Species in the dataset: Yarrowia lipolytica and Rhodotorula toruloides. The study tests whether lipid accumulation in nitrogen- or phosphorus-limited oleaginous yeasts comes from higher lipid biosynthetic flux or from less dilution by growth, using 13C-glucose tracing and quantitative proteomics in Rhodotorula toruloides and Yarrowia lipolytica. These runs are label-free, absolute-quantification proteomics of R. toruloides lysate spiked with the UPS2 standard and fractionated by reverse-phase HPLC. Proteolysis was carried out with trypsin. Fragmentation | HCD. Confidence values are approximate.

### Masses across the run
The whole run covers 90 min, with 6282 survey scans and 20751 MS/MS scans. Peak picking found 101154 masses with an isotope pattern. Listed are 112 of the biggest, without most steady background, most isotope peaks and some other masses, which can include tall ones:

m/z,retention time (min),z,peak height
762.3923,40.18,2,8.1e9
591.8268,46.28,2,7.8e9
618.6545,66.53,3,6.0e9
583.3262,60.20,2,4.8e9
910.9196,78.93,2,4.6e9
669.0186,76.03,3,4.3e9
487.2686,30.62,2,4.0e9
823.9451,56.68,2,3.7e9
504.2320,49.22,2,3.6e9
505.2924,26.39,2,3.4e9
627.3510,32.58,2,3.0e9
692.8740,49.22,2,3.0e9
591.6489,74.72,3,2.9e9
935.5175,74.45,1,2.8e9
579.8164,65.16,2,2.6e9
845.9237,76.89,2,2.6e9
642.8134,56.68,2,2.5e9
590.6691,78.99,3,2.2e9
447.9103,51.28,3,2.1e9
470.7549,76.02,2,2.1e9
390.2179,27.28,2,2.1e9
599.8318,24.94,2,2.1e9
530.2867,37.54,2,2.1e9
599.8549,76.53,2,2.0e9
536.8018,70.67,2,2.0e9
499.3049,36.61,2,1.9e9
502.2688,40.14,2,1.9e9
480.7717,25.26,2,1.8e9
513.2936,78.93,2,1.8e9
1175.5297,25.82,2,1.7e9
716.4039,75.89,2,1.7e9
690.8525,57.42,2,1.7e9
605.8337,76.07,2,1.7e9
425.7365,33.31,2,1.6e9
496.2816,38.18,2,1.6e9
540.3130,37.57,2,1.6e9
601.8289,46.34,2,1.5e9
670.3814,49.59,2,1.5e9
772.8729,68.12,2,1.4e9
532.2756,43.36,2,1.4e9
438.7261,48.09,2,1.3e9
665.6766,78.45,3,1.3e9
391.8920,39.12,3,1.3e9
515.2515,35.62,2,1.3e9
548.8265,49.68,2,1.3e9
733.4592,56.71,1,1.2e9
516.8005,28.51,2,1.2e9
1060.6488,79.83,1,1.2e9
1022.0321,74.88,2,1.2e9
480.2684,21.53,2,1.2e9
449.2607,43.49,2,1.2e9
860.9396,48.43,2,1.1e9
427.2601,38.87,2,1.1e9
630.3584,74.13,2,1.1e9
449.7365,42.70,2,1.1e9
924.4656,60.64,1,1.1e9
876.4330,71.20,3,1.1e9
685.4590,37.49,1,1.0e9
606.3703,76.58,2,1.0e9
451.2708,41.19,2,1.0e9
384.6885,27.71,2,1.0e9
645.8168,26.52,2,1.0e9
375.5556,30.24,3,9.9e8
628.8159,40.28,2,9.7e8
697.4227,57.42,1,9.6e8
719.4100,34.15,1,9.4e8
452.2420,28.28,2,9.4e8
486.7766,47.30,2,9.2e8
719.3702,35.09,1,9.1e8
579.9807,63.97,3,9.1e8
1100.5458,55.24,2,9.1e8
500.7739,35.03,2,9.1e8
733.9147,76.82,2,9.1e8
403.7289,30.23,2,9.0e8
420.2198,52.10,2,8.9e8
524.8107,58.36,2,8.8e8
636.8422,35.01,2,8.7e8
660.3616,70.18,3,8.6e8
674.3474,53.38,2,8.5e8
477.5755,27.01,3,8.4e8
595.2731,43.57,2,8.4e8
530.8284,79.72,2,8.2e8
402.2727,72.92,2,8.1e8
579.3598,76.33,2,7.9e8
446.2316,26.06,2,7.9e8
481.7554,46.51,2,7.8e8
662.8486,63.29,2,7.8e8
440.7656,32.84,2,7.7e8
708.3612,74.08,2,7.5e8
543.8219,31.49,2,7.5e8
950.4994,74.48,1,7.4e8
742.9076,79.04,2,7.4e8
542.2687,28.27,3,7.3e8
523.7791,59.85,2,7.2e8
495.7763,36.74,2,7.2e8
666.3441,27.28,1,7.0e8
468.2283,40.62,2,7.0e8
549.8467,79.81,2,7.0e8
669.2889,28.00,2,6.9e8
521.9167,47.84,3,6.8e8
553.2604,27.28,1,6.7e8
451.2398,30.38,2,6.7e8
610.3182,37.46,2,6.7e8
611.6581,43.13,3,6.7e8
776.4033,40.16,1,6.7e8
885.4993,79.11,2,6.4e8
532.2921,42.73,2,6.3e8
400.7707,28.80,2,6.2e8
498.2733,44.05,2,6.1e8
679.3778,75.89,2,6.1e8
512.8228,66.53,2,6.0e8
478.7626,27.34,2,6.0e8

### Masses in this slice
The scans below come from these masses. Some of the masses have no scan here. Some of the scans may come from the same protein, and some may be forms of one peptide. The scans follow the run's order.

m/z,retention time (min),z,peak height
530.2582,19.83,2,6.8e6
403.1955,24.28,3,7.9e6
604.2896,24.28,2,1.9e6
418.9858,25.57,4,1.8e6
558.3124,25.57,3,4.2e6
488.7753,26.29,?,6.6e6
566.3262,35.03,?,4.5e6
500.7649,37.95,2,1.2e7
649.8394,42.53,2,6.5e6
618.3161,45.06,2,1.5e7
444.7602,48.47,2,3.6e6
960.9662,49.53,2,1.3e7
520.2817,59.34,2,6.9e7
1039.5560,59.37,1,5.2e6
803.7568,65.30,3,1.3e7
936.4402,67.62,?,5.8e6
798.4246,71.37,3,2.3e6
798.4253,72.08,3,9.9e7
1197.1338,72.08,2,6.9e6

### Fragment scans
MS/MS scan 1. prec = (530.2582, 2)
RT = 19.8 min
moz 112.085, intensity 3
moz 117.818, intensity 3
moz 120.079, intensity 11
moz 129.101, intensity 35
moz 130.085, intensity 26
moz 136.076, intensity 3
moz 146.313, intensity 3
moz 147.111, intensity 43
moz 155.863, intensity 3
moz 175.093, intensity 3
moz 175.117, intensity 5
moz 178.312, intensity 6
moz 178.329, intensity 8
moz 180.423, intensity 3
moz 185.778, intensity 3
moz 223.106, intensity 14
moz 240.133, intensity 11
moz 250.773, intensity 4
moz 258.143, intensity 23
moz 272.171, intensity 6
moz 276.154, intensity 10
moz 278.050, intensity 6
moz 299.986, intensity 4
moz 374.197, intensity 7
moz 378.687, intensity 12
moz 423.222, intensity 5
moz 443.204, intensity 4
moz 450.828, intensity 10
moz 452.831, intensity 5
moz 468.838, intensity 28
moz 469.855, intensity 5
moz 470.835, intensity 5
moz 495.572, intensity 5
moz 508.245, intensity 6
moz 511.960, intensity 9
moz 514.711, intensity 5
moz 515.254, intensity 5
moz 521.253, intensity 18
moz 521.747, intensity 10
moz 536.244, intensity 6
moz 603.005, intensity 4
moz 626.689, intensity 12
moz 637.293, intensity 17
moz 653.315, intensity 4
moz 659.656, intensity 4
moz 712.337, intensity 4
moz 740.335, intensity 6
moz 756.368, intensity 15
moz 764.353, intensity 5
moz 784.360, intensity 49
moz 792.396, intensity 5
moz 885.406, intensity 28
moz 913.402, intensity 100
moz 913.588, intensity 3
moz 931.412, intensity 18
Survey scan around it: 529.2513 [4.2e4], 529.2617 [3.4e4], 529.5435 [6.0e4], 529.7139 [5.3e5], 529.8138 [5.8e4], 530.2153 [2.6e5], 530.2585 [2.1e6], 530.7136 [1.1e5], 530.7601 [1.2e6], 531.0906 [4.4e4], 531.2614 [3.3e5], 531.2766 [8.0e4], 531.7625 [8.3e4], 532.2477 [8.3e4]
Ranking:
- SYRETFEK | 80%
Source protein: Proteophosphoglycan ppg4 (FGENESH: predicted gene_1.741, A0A0K3C8R8), if the peptide is right
Identified fragments: imm(R-NH3) 112.085, imm(F) 120.079, y1-H2O 129.101, y1-NH3 130.085, imm(Y) 136.076, y1 147.111, a2 223.106, y2-H2O 258.143, y2 276.154, y3 423.222, parent-H2O^2 521.253, parent-NH3^2 521.747, b4 536.244, b5 637.293, y5 653.315, a6 756.368, b6 784.360, a7 885.406, b7 913.402

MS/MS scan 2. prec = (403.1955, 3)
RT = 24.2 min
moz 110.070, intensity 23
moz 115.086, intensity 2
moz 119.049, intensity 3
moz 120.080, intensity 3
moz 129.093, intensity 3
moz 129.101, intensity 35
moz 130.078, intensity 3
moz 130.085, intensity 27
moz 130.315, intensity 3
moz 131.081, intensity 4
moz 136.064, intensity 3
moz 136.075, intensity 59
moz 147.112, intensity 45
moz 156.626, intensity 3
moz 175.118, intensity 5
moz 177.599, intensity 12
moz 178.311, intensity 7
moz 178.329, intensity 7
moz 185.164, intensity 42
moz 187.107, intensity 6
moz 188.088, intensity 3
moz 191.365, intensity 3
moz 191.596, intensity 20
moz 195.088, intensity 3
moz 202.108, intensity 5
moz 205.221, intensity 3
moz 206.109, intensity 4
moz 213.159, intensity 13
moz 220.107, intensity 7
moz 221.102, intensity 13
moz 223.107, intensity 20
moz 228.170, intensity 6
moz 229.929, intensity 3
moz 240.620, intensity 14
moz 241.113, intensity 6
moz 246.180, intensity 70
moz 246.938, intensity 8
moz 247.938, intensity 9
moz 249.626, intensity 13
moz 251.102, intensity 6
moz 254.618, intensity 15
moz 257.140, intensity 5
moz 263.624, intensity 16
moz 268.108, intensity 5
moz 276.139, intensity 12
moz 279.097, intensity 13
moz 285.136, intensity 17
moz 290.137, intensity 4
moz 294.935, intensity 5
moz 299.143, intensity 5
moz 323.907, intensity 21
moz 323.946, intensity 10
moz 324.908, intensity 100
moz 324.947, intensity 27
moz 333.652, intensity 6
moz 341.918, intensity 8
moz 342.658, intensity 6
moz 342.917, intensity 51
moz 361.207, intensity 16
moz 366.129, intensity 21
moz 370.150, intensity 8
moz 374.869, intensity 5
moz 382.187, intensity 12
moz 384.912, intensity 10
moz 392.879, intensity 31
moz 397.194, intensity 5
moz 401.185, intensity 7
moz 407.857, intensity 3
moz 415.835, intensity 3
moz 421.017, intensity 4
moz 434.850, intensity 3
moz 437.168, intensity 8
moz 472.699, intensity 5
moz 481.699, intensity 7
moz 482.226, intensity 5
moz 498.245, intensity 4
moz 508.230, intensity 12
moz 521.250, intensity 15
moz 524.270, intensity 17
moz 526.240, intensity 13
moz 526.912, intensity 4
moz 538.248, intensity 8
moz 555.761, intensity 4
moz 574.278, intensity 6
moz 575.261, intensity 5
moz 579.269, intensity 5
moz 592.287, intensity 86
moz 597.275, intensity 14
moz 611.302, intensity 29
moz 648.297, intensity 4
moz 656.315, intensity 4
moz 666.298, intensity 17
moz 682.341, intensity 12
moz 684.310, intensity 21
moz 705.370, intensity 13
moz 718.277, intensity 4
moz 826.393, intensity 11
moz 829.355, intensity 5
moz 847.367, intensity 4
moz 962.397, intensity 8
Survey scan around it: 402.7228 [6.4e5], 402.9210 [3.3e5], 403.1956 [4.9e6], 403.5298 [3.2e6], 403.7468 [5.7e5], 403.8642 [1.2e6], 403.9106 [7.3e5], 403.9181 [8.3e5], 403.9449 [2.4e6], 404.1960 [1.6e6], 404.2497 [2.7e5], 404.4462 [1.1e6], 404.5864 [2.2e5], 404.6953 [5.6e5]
Ranking:
- PFHGSASYDVK | 99%
Source protein: Aldehyde dehydrogenase (FGENESH: predicted gene_3.181, A0A0K3C834)
Identified fragments: imm(H) 110.070, imm(F) 120.080, y1-H2O 129.101, y1-NH3 130.085, imm(Y) 136.075, y1 147.112, b3^2 191.596, b4^2 220.107, y2-H2O 228.170, y2 246.180, b5-H2O^2 254.618, b5^2 263.624, b6-H2O^2 290.137, b6^2 299.143, b7-H2O^2 333.652, b7^2 342.658, y3 361.207, int. SYD 366.129, b3 382.187, parent-H2O^3 397.194, int. ASYD 437.168, b9-H2O^2 472.699, b9^2 481.699, y9^2 482.226, a5 498.245, b5-H2O 508.230, y4 524.270, b5 526.240, y10^2 555.761, b6-H2O 579.269, b6 597.275, y5 611.302, a7 656.315, b7-H2O 666.298, y6 682.341, b7 684.310, y8 826.393, b8-H2O 829.355, b8 847.367, b9 962.397

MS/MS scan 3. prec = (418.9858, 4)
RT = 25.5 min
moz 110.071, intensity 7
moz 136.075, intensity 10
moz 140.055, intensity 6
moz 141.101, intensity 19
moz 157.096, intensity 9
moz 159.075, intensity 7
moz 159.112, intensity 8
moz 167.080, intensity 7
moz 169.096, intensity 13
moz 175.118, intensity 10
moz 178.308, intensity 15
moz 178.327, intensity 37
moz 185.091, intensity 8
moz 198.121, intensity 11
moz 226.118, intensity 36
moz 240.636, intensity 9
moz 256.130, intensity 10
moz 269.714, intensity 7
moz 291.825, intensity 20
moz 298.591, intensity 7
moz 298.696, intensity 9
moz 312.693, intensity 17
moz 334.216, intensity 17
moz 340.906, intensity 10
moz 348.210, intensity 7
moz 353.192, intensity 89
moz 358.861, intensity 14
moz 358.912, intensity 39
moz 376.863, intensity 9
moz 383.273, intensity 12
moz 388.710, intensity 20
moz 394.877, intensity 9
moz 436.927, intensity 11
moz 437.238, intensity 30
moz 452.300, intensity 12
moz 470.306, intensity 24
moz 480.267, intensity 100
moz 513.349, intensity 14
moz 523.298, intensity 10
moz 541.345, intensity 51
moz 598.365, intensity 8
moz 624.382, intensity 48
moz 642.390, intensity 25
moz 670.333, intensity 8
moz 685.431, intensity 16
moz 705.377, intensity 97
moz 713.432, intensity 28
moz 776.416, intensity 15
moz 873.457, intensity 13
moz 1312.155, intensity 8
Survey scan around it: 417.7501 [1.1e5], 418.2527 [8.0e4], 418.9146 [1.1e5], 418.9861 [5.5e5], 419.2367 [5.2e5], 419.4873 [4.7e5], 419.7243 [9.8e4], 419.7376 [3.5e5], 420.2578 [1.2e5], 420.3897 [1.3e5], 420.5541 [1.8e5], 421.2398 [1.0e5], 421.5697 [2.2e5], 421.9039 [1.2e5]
Ranking:
- RIISATASPAPQPHAR | 99%
Source protein: Proteophosphoglycan ppg4 (FGENESH: predicted gene_1.741, A0A0K3C8R8)
Identified fragments: imm(H) 110.071, int. PA-CO 141.101, int. SP-CO 157.096, int. SA 159.075, int. SP-H2O 167.080, int. PA 169.096, y1 175.118, int. SP 185.091, int. PQ-CO 198.121, int. PQ 226.118, y4^2 240.636, int. ASP 256.130, y8^3 291.825, b6-H2O^2 312.693, b7-H2O^2 348.210, y6^2 353.192, b3 383.273, y7^2 388.710, y8^2 437.238, b4-H2O 452.300, b4 470.306, y4 480.267, a5 513.349, b5 541.345, b6-H2O 624.382, b6 642.390, a7 685.431, y6 705.377, b7 713.432, y7 776.416, y8 873.457

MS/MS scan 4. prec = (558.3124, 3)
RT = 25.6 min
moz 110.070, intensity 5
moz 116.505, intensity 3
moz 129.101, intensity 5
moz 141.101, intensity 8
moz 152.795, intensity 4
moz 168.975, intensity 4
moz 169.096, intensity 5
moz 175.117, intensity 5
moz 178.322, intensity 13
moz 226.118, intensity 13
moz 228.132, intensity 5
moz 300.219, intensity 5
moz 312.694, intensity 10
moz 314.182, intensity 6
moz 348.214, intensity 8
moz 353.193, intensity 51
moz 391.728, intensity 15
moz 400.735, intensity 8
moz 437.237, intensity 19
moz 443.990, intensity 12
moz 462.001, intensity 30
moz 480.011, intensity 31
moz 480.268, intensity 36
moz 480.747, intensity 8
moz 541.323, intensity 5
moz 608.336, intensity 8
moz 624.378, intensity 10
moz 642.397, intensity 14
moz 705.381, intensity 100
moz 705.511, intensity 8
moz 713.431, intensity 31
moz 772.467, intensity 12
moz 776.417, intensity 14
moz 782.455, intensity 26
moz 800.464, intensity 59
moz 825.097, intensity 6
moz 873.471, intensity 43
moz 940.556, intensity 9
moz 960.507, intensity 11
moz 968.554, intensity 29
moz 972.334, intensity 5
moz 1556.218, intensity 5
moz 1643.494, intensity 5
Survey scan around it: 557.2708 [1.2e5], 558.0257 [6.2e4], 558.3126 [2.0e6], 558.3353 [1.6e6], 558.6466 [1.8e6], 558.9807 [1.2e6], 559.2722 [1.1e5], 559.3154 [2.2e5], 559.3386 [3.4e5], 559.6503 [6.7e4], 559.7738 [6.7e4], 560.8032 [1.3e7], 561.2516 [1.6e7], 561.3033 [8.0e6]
Same neutral mass as scan 3, in a different charge state and at about the same time. Recurring here: scan 3's b7, y1, y4, y6, y6^2, y7, y8 and y8^2.
Ranking:
- RIISATASPAPQPHAR | 99%
Source protein: Proteophosphoglycan ppg4 (FGENESH: predicted gene_1.741, A0A0K3C8R8)
Identified fragments: imm(H) 110.070, int. PA-CO 141.101, int. PA 169.096, y1 175.117, int. PQ 226.118, b6-H2O^2 312.694, b7-H2O^2 348.214, y6^2 353.193, b8-H2O^2 391.728, b8^2 400.735, y8^2 437.237, y4 480.268, y5 608.336, b6-H2O 624.378, b6 642.397, y6 705.381, b7 713.431, a8 772.467, y7 776.417, b8-H2O 782.455, b8 800.464, y8 873.471, a10 940.556, y9 960.507, b10 968.554

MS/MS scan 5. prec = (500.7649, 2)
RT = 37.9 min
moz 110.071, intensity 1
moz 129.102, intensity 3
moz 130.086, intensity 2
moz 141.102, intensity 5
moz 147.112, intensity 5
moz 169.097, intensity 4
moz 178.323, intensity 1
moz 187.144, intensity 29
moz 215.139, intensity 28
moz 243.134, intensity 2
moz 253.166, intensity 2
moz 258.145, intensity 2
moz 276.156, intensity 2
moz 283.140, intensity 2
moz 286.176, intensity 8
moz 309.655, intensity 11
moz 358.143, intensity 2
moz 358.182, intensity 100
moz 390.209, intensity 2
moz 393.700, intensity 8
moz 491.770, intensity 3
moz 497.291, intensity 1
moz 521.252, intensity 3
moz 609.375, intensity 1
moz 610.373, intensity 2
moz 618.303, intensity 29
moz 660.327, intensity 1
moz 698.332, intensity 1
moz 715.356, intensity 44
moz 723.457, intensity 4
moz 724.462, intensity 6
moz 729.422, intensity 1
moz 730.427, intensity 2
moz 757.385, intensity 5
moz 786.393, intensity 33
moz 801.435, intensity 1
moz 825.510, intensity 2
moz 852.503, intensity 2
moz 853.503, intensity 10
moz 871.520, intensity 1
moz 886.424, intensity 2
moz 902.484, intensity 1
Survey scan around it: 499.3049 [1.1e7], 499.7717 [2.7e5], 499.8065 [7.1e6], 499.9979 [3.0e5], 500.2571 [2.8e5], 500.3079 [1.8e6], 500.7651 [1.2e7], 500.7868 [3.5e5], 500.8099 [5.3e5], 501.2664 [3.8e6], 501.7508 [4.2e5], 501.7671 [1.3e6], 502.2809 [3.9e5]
Ranking:
- TLAPPMSAGR | 99%
Source protein: Proteophosphoglycan ppg4 (FGENESH: predicted gene_1.741, A0A0K3C8R8)
Identified fragments: int. AP-CO 141.102, int. AP 169.097, a2 187.144, b2 215.139, b3 286.176, y6^2 309.655, y7^2 358.182, y4 390.209, y8^2 393.700, y5 521.252, y6 618.303, y7-NH3 698.332, y7 715.356, y8 786.393

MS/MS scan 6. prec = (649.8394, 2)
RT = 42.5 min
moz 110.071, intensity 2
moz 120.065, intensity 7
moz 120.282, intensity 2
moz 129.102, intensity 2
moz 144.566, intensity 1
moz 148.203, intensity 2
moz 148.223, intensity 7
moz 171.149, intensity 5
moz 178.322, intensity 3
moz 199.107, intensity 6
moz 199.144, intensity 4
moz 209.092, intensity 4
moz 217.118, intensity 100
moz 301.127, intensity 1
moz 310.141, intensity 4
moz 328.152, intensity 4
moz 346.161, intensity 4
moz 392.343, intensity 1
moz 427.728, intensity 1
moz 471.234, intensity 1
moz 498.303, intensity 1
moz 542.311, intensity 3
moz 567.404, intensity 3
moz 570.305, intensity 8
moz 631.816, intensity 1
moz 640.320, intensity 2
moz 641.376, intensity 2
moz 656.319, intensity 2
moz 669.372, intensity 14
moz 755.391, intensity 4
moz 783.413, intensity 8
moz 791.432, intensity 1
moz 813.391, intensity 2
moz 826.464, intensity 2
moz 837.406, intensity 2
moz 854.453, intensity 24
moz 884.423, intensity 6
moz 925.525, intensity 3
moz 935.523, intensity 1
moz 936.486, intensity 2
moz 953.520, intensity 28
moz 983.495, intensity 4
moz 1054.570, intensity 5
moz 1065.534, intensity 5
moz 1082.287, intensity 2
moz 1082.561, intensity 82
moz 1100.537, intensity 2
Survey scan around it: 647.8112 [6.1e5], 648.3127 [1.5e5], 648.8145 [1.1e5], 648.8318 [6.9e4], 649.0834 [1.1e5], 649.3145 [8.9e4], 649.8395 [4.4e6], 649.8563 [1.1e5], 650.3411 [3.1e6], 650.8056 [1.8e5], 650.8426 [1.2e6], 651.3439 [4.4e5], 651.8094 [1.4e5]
Ranking:
- VVAYHVNAVEPT | 99%
Source protein: Thiolase, N-terminal domain-domain containing protein (AAT19DRAFT_8885, A0A2T0AIH1)
Identified fragments: imm(H) 110.071, y1 120.065, a2 171.149, y2-H2O 199.107, b2 199.144, y2 217.118, int. YH 301.127, y3-H2O 328.152, y3 346.161, b8^2 427.728, int. VAYH 471.234, a5 542.311, b5 570.305, a6 641.376, b6 669.372, b7 783.413, b8 854.453, a9 925.525, b9-NH3 936.486, b9 953.520, a10 1054.570, b10-NH3 1065.534, b10 1082.561, y10 1100.537

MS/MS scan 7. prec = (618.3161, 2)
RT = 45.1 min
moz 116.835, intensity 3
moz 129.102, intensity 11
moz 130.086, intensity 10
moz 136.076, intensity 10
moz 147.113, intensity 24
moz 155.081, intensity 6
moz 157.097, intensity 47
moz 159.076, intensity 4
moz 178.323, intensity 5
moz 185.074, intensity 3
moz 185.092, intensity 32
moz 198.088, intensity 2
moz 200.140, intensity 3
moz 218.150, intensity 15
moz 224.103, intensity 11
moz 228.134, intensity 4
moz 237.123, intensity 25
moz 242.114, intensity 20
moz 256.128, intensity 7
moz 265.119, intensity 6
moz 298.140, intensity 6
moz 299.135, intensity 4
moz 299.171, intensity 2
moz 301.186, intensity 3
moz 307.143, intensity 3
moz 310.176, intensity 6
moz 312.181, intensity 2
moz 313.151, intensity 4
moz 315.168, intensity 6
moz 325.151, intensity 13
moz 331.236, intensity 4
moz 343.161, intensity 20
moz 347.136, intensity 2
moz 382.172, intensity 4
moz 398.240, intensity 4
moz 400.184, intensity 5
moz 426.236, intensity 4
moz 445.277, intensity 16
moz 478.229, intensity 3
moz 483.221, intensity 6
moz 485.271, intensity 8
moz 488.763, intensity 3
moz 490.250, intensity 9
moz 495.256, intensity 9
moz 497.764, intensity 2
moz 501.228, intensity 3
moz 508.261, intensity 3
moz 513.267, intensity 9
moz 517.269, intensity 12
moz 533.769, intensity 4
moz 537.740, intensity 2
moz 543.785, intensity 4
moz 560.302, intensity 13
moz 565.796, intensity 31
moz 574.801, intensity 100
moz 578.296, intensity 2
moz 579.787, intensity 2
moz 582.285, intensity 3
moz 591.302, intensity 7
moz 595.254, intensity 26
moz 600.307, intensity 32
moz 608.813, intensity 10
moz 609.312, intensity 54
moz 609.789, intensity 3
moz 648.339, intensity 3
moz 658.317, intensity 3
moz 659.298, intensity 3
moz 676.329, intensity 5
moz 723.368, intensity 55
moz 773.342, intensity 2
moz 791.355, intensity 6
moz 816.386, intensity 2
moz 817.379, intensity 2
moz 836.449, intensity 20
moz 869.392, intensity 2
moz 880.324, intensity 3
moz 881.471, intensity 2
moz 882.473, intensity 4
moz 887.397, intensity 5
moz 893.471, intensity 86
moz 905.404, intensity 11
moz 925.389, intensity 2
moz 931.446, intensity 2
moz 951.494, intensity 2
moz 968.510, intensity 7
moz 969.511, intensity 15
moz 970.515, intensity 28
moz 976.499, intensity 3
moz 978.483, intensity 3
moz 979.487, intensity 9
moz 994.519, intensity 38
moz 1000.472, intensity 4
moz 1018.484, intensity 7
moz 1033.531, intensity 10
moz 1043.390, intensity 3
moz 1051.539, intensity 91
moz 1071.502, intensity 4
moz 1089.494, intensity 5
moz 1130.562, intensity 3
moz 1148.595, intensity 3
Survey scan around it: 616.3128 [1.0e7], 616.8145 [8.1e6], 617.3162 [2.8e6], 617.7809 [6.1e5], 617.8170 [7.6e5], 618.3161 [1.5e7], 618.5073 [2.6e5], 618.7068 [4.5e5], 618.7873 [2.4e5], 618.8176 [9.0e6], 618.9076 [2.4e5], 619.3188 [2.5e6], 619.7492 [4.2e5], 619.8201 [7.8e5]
Ranking:
- SPGTGLYDNLAK | 99%
Source protein: NAD-dependent protein deacetylase (AAT19DRAFT_11475, A0A2S9ZWY8)
Identified fragments: y1-H2O 129.102, y1-NH3 130.086, imm(Y) 136.076, y1 147.113, int. PG 155.081, a2 157.097, int. GT 159.076, b2 185.092, y2-H2O 200.140, y2 218.150, b3-H2O 224.103, int. NL 228.134, b3 242.114, int. PGT 256.128, int. NLA 299.171, int. PGTG 313.151, a4 315.168, b4-H2O 325.151, y3 331.236, b4 343.161, b5-H2O 382.172, b5 400.184, int. PGTGL 426.236, y4 445.277, a6 485.271, y9-H2O^2 488.763, b6-H2O 495.256, y9^2 497.764, b6 513.267, y10-H2O^2 517.269, y5 560.302, y11-H2O^2 565.796, y11^2 574.801, parent-H2O^2 609.312, a7 648.339, b7-H2O 658.317, b7 676.329, y6 723.368, b8-H2O 773.342, b8 791.355, y7 836.449, b9-H2O 887.397, y8 893.471, b9 905.404, y9 994.519, b10-H2O 1000.472, b10 1018.484, y10-H2O 1033.531, y10 1051.539, b11-H2O 1071.502, y11 1148.595

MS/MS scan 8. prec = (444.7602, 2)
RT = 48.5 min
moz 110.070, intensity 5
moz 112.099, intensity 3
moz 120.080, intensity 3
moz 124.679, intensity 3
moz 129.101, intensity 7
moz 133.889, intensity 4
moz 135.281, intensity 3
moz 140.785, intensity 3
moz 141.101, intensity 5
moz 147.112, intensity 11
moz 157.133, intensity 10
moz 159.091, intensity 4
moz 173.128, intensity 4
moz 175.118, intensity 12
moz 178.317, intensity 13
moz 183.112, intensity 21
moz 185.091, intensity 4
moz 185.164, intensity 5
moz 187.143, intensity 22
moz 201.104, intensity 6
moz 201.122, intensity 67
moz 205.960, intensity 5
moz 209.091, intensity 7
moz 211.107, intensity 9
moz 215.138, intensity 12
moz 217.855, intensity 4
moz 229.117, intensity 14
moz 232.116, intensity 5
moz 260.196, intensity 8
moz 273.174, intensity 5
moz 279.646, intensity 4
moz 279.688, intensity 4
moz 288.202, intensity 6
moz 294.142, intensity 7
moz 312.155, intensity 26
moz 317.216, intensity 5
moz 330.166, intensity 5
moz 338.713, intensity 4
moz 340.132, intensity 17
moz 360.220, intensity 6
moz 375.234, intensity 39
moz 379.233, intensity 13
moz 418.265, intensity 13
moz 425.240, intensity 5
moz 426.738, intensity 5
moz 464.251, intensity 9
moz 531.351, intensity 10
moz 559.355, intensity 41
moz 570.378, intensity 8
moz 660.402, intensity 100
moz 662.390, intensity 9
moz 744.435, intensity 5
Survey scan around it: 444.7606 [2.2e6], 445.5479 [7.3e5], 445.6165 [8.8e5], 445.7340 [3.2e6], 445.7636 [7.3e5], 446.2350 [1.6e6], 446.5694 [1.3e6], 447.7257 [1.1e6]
Ranking:
- EVTLASLR | 70%
Source protein: Proteophosphoglycan ppg4 (FGENESH: predicted gene_1.741, A0A0K3C8R8), if the peptide is right
Identified fragments: y1 175.118, int. TL-CO 187.143, a2 201.122, b2-H2O 211.107, int. TL 215.138, b2 229.117, y2 288.202, b3-H2O 312.155, b3 330.166, y3 375.234, b4-H2O 425.240, y5 559.355, y6 660.402

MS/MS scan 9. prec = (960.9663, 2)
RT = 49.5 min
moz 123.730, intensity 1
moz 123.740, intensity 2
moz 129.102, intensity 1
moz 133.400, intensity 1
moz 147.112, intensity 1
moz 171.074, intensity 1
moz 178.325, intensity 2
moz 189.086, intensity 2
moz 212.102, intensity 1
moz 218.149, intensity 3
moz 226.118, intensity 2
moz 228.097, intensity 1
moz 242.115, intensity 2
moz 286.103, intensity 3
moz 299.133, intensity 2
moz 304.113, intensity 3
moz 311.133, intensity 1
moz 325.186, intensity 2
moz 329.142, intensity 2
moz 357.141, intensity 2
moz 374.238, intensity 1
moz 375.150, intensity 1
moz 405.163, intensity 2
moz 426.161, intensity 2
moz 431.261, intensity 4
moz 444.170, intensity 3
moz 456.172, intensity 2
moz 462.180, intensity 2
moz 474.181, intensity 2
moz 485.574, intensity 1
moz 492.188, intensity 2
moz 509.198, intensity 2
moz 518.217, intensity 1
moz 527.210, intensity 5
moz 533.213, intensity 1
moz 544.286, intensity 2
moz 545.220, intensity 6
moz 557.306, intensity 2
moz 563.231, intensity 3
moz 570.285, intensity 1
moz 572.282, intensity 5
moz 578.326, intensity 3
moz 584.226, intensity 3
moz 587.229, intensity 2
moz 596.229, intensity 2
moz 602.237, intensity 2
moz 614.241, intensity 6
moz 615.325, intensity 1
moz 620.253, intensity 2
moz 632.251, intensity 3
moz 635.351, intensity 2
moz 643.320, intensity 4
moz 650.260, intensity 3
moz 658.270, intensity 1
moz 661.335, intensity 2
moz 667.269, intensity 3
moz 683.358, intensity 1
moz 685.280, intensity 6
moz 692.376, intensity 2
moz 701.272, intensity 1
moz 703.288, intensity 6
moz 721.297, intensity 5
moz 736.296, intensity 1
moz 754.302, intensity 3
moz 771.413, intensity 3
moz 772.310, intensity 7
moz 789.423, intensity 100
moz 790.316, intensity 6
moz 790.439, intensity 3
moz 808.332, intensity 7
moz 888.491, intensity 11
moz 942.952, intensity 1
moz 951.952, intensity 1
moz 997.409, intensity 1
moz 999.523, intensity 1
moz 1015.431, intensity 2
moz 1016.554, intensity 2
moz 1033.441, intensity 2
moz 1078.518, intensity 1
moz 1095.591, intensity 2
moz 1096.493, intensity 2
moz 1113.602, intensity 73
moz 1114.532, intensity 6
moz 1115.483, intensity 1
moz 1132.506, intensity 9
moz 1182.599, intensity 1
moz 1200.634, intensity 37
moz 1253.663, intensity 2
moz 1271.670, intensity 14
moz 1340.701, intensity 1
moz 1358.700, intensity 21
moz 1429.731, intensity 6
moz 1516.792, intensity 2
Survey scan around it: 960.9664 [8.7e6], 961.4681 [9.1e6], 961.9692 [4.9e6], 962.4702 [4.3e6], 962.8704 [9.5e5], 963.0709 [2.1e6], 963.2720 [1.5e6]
Ranking:
- TSTDSASASPQVPGGFGGVAK | 95%
Source protein: Other/SCY1 protein kinase (AAT19DRAFT_15193, A0A2T0A6T6)
Identified fragments: y1-H2O 129.102, y1 147.112, b2-H2O 171.074, b2 189.086, int. PGG 212.102, y2 218.149, int. PQ 226.118, int. STD-H2O 286.103, int. STD 304.113, int. PQV 325.186, y4 374.238, int. TDSA 375.150, b4 405.163, y5 431.261, b5-H2O 474.181, b5 492.188, b6-H2O 545.220, y12^2 557.306, b6 563.231, y6 578.326, b7-H2O 632.251, y7 635.351, b7 650.260, y8 692.376, b8-H2O 703.288, b8 721.297, y9 789.423, b9-H2O 790.316, b9 808.332, y10 888.491, parent-H2O^2 951.952, y11-NH3 999.523, b11-H2O 1015.431, y11 1016.554, b11 1033.441, y12 1113.602, b12-NH3 1115.483, b12 1132.506, y13 1200.634, y14-H2O 1253.663, y14 1271.670, y15-H2O 1340.701, y15 1358.700, y16 1429.731, y17 1516.792

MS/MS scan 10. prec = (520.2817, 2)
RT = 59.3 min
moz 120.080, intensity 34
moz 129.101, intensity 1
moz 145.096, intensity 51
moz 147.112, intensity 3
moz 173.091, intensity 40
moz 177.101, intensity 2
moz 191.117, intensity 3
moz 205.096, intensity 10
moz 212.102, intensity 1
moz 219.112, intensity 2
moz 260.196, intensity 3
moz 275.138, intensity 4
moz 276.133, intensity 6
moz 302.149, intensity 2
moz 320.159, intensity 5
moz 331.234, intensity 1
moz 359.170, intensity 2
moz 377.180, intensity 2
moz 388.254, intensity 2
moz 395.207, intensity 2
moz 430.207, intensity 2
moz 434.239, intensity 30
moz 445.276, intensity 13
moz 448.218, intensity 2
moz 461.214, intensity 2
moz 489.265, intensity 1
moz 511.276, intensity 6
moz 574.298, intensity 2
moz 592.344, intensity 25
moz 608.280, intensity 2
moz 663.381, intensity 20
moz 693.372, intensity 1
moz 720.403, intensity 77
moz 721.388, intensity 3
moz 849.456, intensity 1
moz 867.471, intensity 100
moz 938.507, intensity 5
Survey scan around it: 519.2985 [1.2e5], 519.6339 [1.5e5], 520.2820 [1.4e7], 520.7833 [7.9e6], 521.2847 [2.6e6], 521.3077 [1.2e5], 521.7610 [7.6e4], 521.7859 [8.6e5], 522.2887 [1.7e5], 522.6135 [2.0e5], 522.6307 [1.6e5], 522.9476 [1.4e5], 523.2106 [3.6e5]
Ranking:
- TAFGAFGGALK | 99%
Source protein: Thiolase, N-terminal domain-domain containing protein (AAT19DRAFT_8885, A0A2T0AIH1)
Identified fragments: imm(F) 120.080, y1-H2O 129.101, a2 145.096, y1 147.112, b2 173.091, int. FG-CO 177.101, int. AF-CO 191.117, int. FG 205.096, int. AF 219.112, y2 260.196, int. AFG 276.133, b3-H2O 302.149, b3 320.159, y3 331.234, b4-H2O 359.170, b4 377.180, y4 388.254, b5-H2O 430.207, y9^2 434.239, y5 445.276, b5 448.218, parent-H2O^2 511.276, y6 592.344, y7 663.381, y8 720.403, y9 867.471, y10 938.507

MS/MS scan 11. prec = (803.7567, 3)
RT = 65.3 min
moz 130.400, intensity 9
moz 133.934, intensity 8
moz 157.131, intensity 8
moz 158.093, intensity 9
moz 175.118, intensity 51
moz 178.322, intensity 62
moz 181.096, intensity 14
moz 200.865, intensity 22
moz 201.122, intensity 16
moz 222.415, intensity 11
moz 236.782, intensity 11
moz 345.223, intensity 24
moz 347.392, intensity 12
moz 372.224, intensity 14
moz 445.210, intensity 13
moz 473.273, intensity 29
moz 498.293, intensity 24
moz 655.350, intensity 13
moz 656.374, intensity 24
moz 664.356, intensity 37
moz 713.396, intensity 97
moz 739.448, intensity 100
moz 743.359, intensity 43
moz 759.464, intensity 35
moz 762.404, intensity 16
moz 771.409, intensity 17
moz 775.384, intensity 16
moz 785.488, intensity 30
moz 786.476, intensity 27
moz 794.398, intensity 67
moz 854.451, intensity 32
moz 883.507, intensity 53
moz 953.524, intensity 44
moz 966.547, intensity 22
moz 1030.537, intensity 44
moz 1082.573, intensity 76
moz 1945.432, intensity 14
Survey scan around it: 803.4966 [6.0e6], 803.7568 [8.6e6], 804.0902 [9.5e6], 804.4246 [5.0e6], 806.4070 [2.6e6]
Compared with scan 6, this peptide measures about 1110.58 Da heavier. Shared peaks include scan 6's b8, b9 and b10.
Ranking:
- VVAYHVNAVEPTVM(ox)GIGPVDGIR | 90%
Source protein: Thiolase, N-terminal domain-domain containing protein (AAT19DRAFT_8885, A0A2T0AIH1)
Identified fragments: y1-NH3 158.093, y1 175.118, int. TV 201.122, y3 345.223, int. PTVM(ox) 445.210, y13-H2O^2 655.350, y6 656.374, y13^2 664.356, y7 713.396, b8 854.451, y9 883.507, b9 953.524, y10 1030.537, b10 1082.573

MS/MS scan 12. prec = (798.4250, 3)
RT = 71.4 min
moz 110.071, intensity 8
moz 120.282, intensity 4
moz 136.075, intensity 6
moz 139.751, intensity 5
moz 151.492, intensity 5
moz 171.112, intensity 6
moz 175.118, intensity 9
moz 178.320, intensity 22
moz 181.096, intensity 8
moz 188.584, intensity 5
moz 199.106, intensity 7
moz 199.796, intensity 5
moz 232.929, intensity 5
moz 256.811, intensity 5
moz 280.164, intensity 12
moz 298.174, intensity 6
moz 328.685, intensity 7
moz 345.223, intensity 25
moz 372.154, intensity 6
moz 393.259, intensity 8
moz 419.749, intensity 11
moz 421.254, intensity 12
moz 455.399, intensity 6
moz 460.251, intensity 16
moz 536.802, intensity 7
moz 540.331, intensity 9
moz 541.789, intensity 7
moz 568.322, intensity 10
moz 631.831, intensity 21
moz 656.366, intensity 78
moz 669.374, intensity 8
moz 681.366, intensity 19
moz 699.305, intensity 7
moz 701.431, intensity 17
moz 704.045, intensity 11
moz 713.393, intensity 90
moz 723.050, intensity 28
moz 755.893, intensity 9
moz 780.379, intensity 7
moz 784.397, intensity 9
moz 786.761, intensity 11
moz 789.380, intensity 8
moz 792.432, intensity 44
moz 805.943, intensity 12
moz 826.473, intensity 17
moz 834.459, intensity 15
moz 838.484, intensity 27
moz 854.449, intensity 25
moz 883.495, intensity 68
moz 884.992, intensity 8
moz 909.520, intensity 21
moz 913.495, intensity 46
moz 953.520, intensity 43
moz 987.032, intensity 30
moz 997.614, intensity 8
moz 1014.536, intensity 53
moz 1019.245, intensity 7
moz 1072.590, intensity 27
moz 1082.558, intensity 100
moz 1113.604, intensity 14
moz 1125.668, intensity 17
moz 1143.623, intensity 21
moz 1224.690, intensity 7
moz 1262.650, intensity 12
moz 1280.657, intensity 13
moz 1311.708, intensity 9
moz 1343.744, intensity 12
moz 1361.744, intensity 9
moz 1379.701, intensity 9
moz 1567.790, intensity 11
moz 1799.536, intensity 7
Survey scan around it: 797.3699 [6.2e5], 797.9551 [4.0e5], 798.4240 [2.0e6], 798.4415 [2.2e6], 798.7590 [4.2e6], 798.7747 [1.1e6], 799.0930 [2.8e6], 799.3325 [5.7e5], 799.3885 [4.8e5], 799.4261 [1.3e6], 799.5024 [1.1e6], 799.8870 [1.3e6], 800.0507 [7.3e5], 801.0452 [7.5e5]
Compared with scan 11, this peptide measures about 16.00 Da lighter. Shared peaks include scan 11's b8, b9, b10, y1, y3, y6, y7 and y9. Moved by the same mass: that scan's y10 to 1014.536.
Ranking:
- VVAYHVNAVEPTVMGIGPVDGIR | 99%
Source protein: Thiolase, N-terminal domain-domain containing protein (AAT19DRAFT_8885, A0A2T0AIH1)
Identified fragments: imm(H) 110.071, imm(Y) 136.075, int. VA 171.112, y1 175.118, int. PT-H2O 181.096, int. PT 199.106, y5^2 280.164, int. PTV 298.174, y6^2 328.685, y3 345.223, y4 460.251, b10^2 541.789, b12-H2O^2 631.831, y6 656.366, b6 669.374, b13-H2O^2 681.366, y7 713.393, b14^2 755.893, b15^2 784.397, parent-H2O^3 792.432, y8 826.473, b8 854.449, y9 883.495, b9 953.520, y10 1014.536, b10 1082.558, y11 1113.604, b12-H2O 1262.650, b12 1280.657, y13 1311.708, b15 1567.790

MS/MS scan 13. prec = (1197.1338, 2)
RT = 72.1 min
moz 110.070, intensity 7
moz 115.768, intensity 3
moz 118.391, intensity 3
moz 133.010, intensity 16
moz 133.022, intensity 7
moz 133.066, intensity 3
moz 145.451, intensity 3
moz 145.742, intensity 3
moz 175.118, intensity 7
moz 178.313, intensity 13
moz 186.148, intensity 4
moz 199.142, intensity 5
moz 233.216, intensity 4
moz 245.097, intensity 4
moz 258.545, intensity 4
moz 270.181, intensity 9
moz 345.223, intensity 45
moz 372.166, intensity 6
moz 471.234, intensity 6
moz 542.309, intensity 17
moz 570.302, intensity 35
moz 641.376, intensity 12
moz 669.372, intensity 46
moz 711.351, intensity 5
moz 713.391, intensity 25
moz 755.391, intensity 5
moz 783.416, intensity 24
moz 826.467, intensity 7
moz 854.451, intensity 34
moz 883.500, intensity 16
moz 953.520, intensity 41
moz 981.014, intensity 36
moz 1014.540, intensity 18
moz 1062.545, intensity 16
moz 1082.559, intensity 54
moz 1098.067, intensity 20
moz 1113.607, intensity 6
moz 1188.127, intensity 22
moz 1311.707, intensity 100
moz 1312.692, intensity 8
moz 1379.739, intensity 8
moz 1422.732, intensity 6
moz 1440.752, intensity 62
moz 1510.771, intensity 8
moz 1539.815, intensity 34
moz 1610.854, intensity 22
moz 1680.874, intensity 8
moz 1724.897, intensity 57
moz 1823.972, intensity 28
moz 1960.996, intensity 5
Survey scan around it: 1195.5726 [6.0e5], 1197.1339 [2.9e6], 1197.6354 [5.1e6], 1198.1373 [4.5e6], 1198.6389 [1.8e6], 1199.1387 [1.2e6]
The same neutral mass as scan 12, at another charge. The peaks in common include scan 12's b10, y1, y3, y7, y9, y10, y11 and y13.
Ranking:
- VVAYHVNAVEPTVMGIGPVDGIR | 99%
Source protein: Thiolase, N-terminal domain-domain containing protein (AAT19DRAFT_8885, A0A2T0AIH1)
Identified fragments: imm(H) 110.070, y1 175.118, b2 199.142, b3 270.181, y3 345.223, int. AYH 372.166, int. VAYH 471.234, a5 542.309, b5 570.302, a6 641.376, b6 669.372, y7 713.391, b7 783.416, b8 854.451, y9 883.500, b9 953.520, y19^2 981.014, y10 1014.540, y20^2 1062.545, b10 1082.559, y21^2 1098.067, y11 1113.607, parent-H2O^2 1188.127, y13 1311.707, b13 1379.739, y14-H2O 1422.732, y14 1440.752, b14 1510.771, y15 1539.815, y16 1610.854, b16 1680.874, y17 1724.897, y18 1823.972

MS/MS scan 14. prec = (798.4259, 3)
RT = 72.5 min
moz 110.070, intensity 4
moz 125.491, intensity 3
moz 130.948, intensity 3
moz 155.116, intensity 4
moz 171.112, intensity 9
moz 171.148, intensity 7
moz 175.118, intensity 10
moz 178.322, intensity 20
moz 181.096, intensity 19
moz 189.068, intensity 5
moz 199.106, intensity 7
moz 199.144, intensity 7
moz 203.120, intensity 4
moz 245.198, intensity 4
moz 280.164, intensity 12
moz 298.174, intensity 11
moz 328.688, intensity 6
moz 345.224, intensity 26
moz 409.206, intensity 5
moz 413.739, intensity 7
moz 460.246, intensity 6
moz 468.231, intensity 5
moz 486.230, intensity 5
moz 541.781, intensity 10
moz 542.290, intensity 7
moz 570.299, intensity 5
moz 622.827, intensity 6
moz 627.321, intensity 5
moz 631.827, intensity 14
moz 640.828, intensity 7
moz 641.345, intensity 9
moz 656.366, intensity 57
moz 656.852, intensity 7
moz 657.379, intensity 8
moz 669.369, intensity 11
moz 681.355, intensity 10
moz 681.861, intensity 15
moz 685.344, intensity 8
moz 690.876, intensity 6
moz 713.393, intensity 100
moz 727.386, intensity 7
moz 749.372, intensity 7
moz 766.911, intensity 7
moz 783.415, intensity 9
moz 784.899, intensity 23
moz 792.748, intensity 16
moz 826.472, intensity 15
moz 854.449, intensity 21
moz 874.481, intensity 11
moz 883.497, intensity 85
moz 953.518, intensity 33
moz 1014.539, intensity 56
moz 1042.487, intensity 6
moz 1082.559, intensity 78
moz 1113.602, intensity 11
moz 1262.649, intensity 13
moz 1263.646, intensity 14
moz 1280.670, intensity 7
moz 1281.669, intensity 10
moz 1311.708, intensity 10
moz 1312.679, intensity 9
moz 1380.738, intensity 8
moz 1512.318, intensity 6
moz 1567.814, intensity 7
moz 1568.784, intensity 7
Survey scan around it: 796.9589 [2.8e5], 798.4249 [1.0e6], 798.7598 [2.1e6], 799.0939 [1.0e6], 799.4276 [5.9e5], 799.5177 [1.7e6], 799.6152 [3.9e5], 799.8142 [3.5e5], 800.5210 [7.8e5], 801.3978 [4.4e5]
Same precursor as scan 12. The peaks in common include scan 12's y6, y6^2, y7, y8, y9, y10, y11 and y13.
Ranking:
- VVAYHVNAVEPTVMGIGPVDGIR | 99%
Source protein: Thiolase, N-terminal domain-domain containing protein (AAT19DRAFT_8885, A0A2T0AIH1)
Identified fragments: imm(H) 110.070, int. VA 171.112, a2 171.148, y1 175.118, int. PT-H2O 181.096, int. MG 189.068, int. PT 199.106, b2 199.144, y5^2 280.164, int. PTV 298.174, y6^2 328.688, y3 345.224, y8^2 413.739, y4 460.246, b10^2 541.781, y5-NH3 542.290, b5 570.299, b12-H2O^2 631.827, b12^2 640.828, y6 656.366, b6 669.369, b13-H2O^2 681.355, b13-NH3^2 681.861, y7 713.393, b7 783.415, parent-NH3^3 792.748, y8 826.472, b8 854.449, y9 883.497, b9 953.518, y10 1014.539, b10 1082.559, y11 1113.602, b12-H2O 1262.649, b12-NH3 1263.646, b12 1280.670, b12 13C 1281.669, y13 1311.708, b15 1567.814

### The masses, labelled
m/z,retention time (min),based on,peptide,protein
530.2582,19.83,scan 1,SYRETFEK (uncertain),"Proteophosphoglycan ppg4 (A0A0K3C8R8), if the peptide is right"
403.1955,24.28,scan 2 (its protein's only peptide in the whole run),PFHGSASYDVK,Aldehyde dehydrogenase (A0A0K3C834) (rests on one peptide)
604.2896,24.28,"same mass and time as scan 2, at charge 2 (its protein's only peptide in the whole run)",PFHGSASYDVK,Aldehyde dehydrogenase (A0A0K3C834) (rests on one peptide)
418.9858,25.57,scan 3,RIISATASPAPQPHAR,Proteophosphoglycan ppg4 (A0A0K3C8R8)
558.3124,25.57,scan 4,RIISATASPAPQPHAR,Proteophosphoglycan ppg4 (A0A0K3C8R8)
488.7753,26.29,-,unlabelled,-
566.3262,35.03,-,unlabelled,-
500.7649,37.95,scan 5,TLAPPMSAGR,Proteophosphoglycan ppg4 (A0A0K3C8R8)
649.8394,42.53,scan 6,VVAYHVNAVEPT,"Thiolase, N-terminal domain-domain containing protein (A0A2T0AIH1)"
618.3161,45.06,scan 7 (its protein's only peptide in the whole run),SPGTGLYDNLAK,NAD-dependent protein deacetylase (A0A2S9ZWY8) (rests on one peptide)
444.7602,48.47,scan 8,EVTLASLR (uncertain),"Proteophosphoglycan ppg4 (A0A0K3C8R8), if the peptide is right"
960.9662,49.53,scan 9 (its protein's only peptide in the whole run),TSTDSASASPQVPGGFGGVAK,Other/SCY1 protein kinase (A0A2T0A6T6) (rests on one peptide)
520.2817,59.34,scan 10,TAFGAFGGALK,"Thiolase, N-terminal domain-domain containing protein (A0A2T0AIH1)"
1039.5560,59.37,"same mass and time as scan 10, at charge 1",TAFGAFGGALK,"Thiolase, N-terminal domain-domain containing protein (A0A2T0AIH1)"
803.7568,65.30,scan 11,VVAYHVNAVEPTVM(ox)GIGPVDGIR,"Thiolase, N-terminal domain-domain containing protein (A0A2T0AIH1)"
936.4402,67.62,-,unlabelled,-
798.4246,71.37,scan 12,VVAYHVNAVEPTVMGIGPVDGIR,"Thiolase, N-terminal domain-domain containing protein (A0A2T0AIH1)"
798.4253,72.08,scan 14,VVAYHVNAVEPTVMGIGPVDGIR,"Thiolase, N-terminal domain-domain containing protein (A0A2T0AIH1)"
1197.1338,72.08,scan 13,VVAYHVNAVEPTVMGIGPVDGIR,"Thiolase, N-terminal domain-domain containing protein (A0A2T0AIH1)"

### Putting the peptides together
- Scans 3, 4 and 5: 2 peptides of Proteophosphoglycan ppg4 (FGENESH: predicted gene_1.741, A0A0K3C8R8). These scans cover residues 633-648 and 709-718 of its 1307 residues. Scans 1 and 8 may belong here too.
- Scans 6, 10, 11, 12, 13 and 14: 3 peptides of Thiolase, N-terminal domain-domain containing protein (AAT19DRAFT_8885, A0A2T0AIH1). These scans cover residues 12-22 and 280-302 of its 397 residues.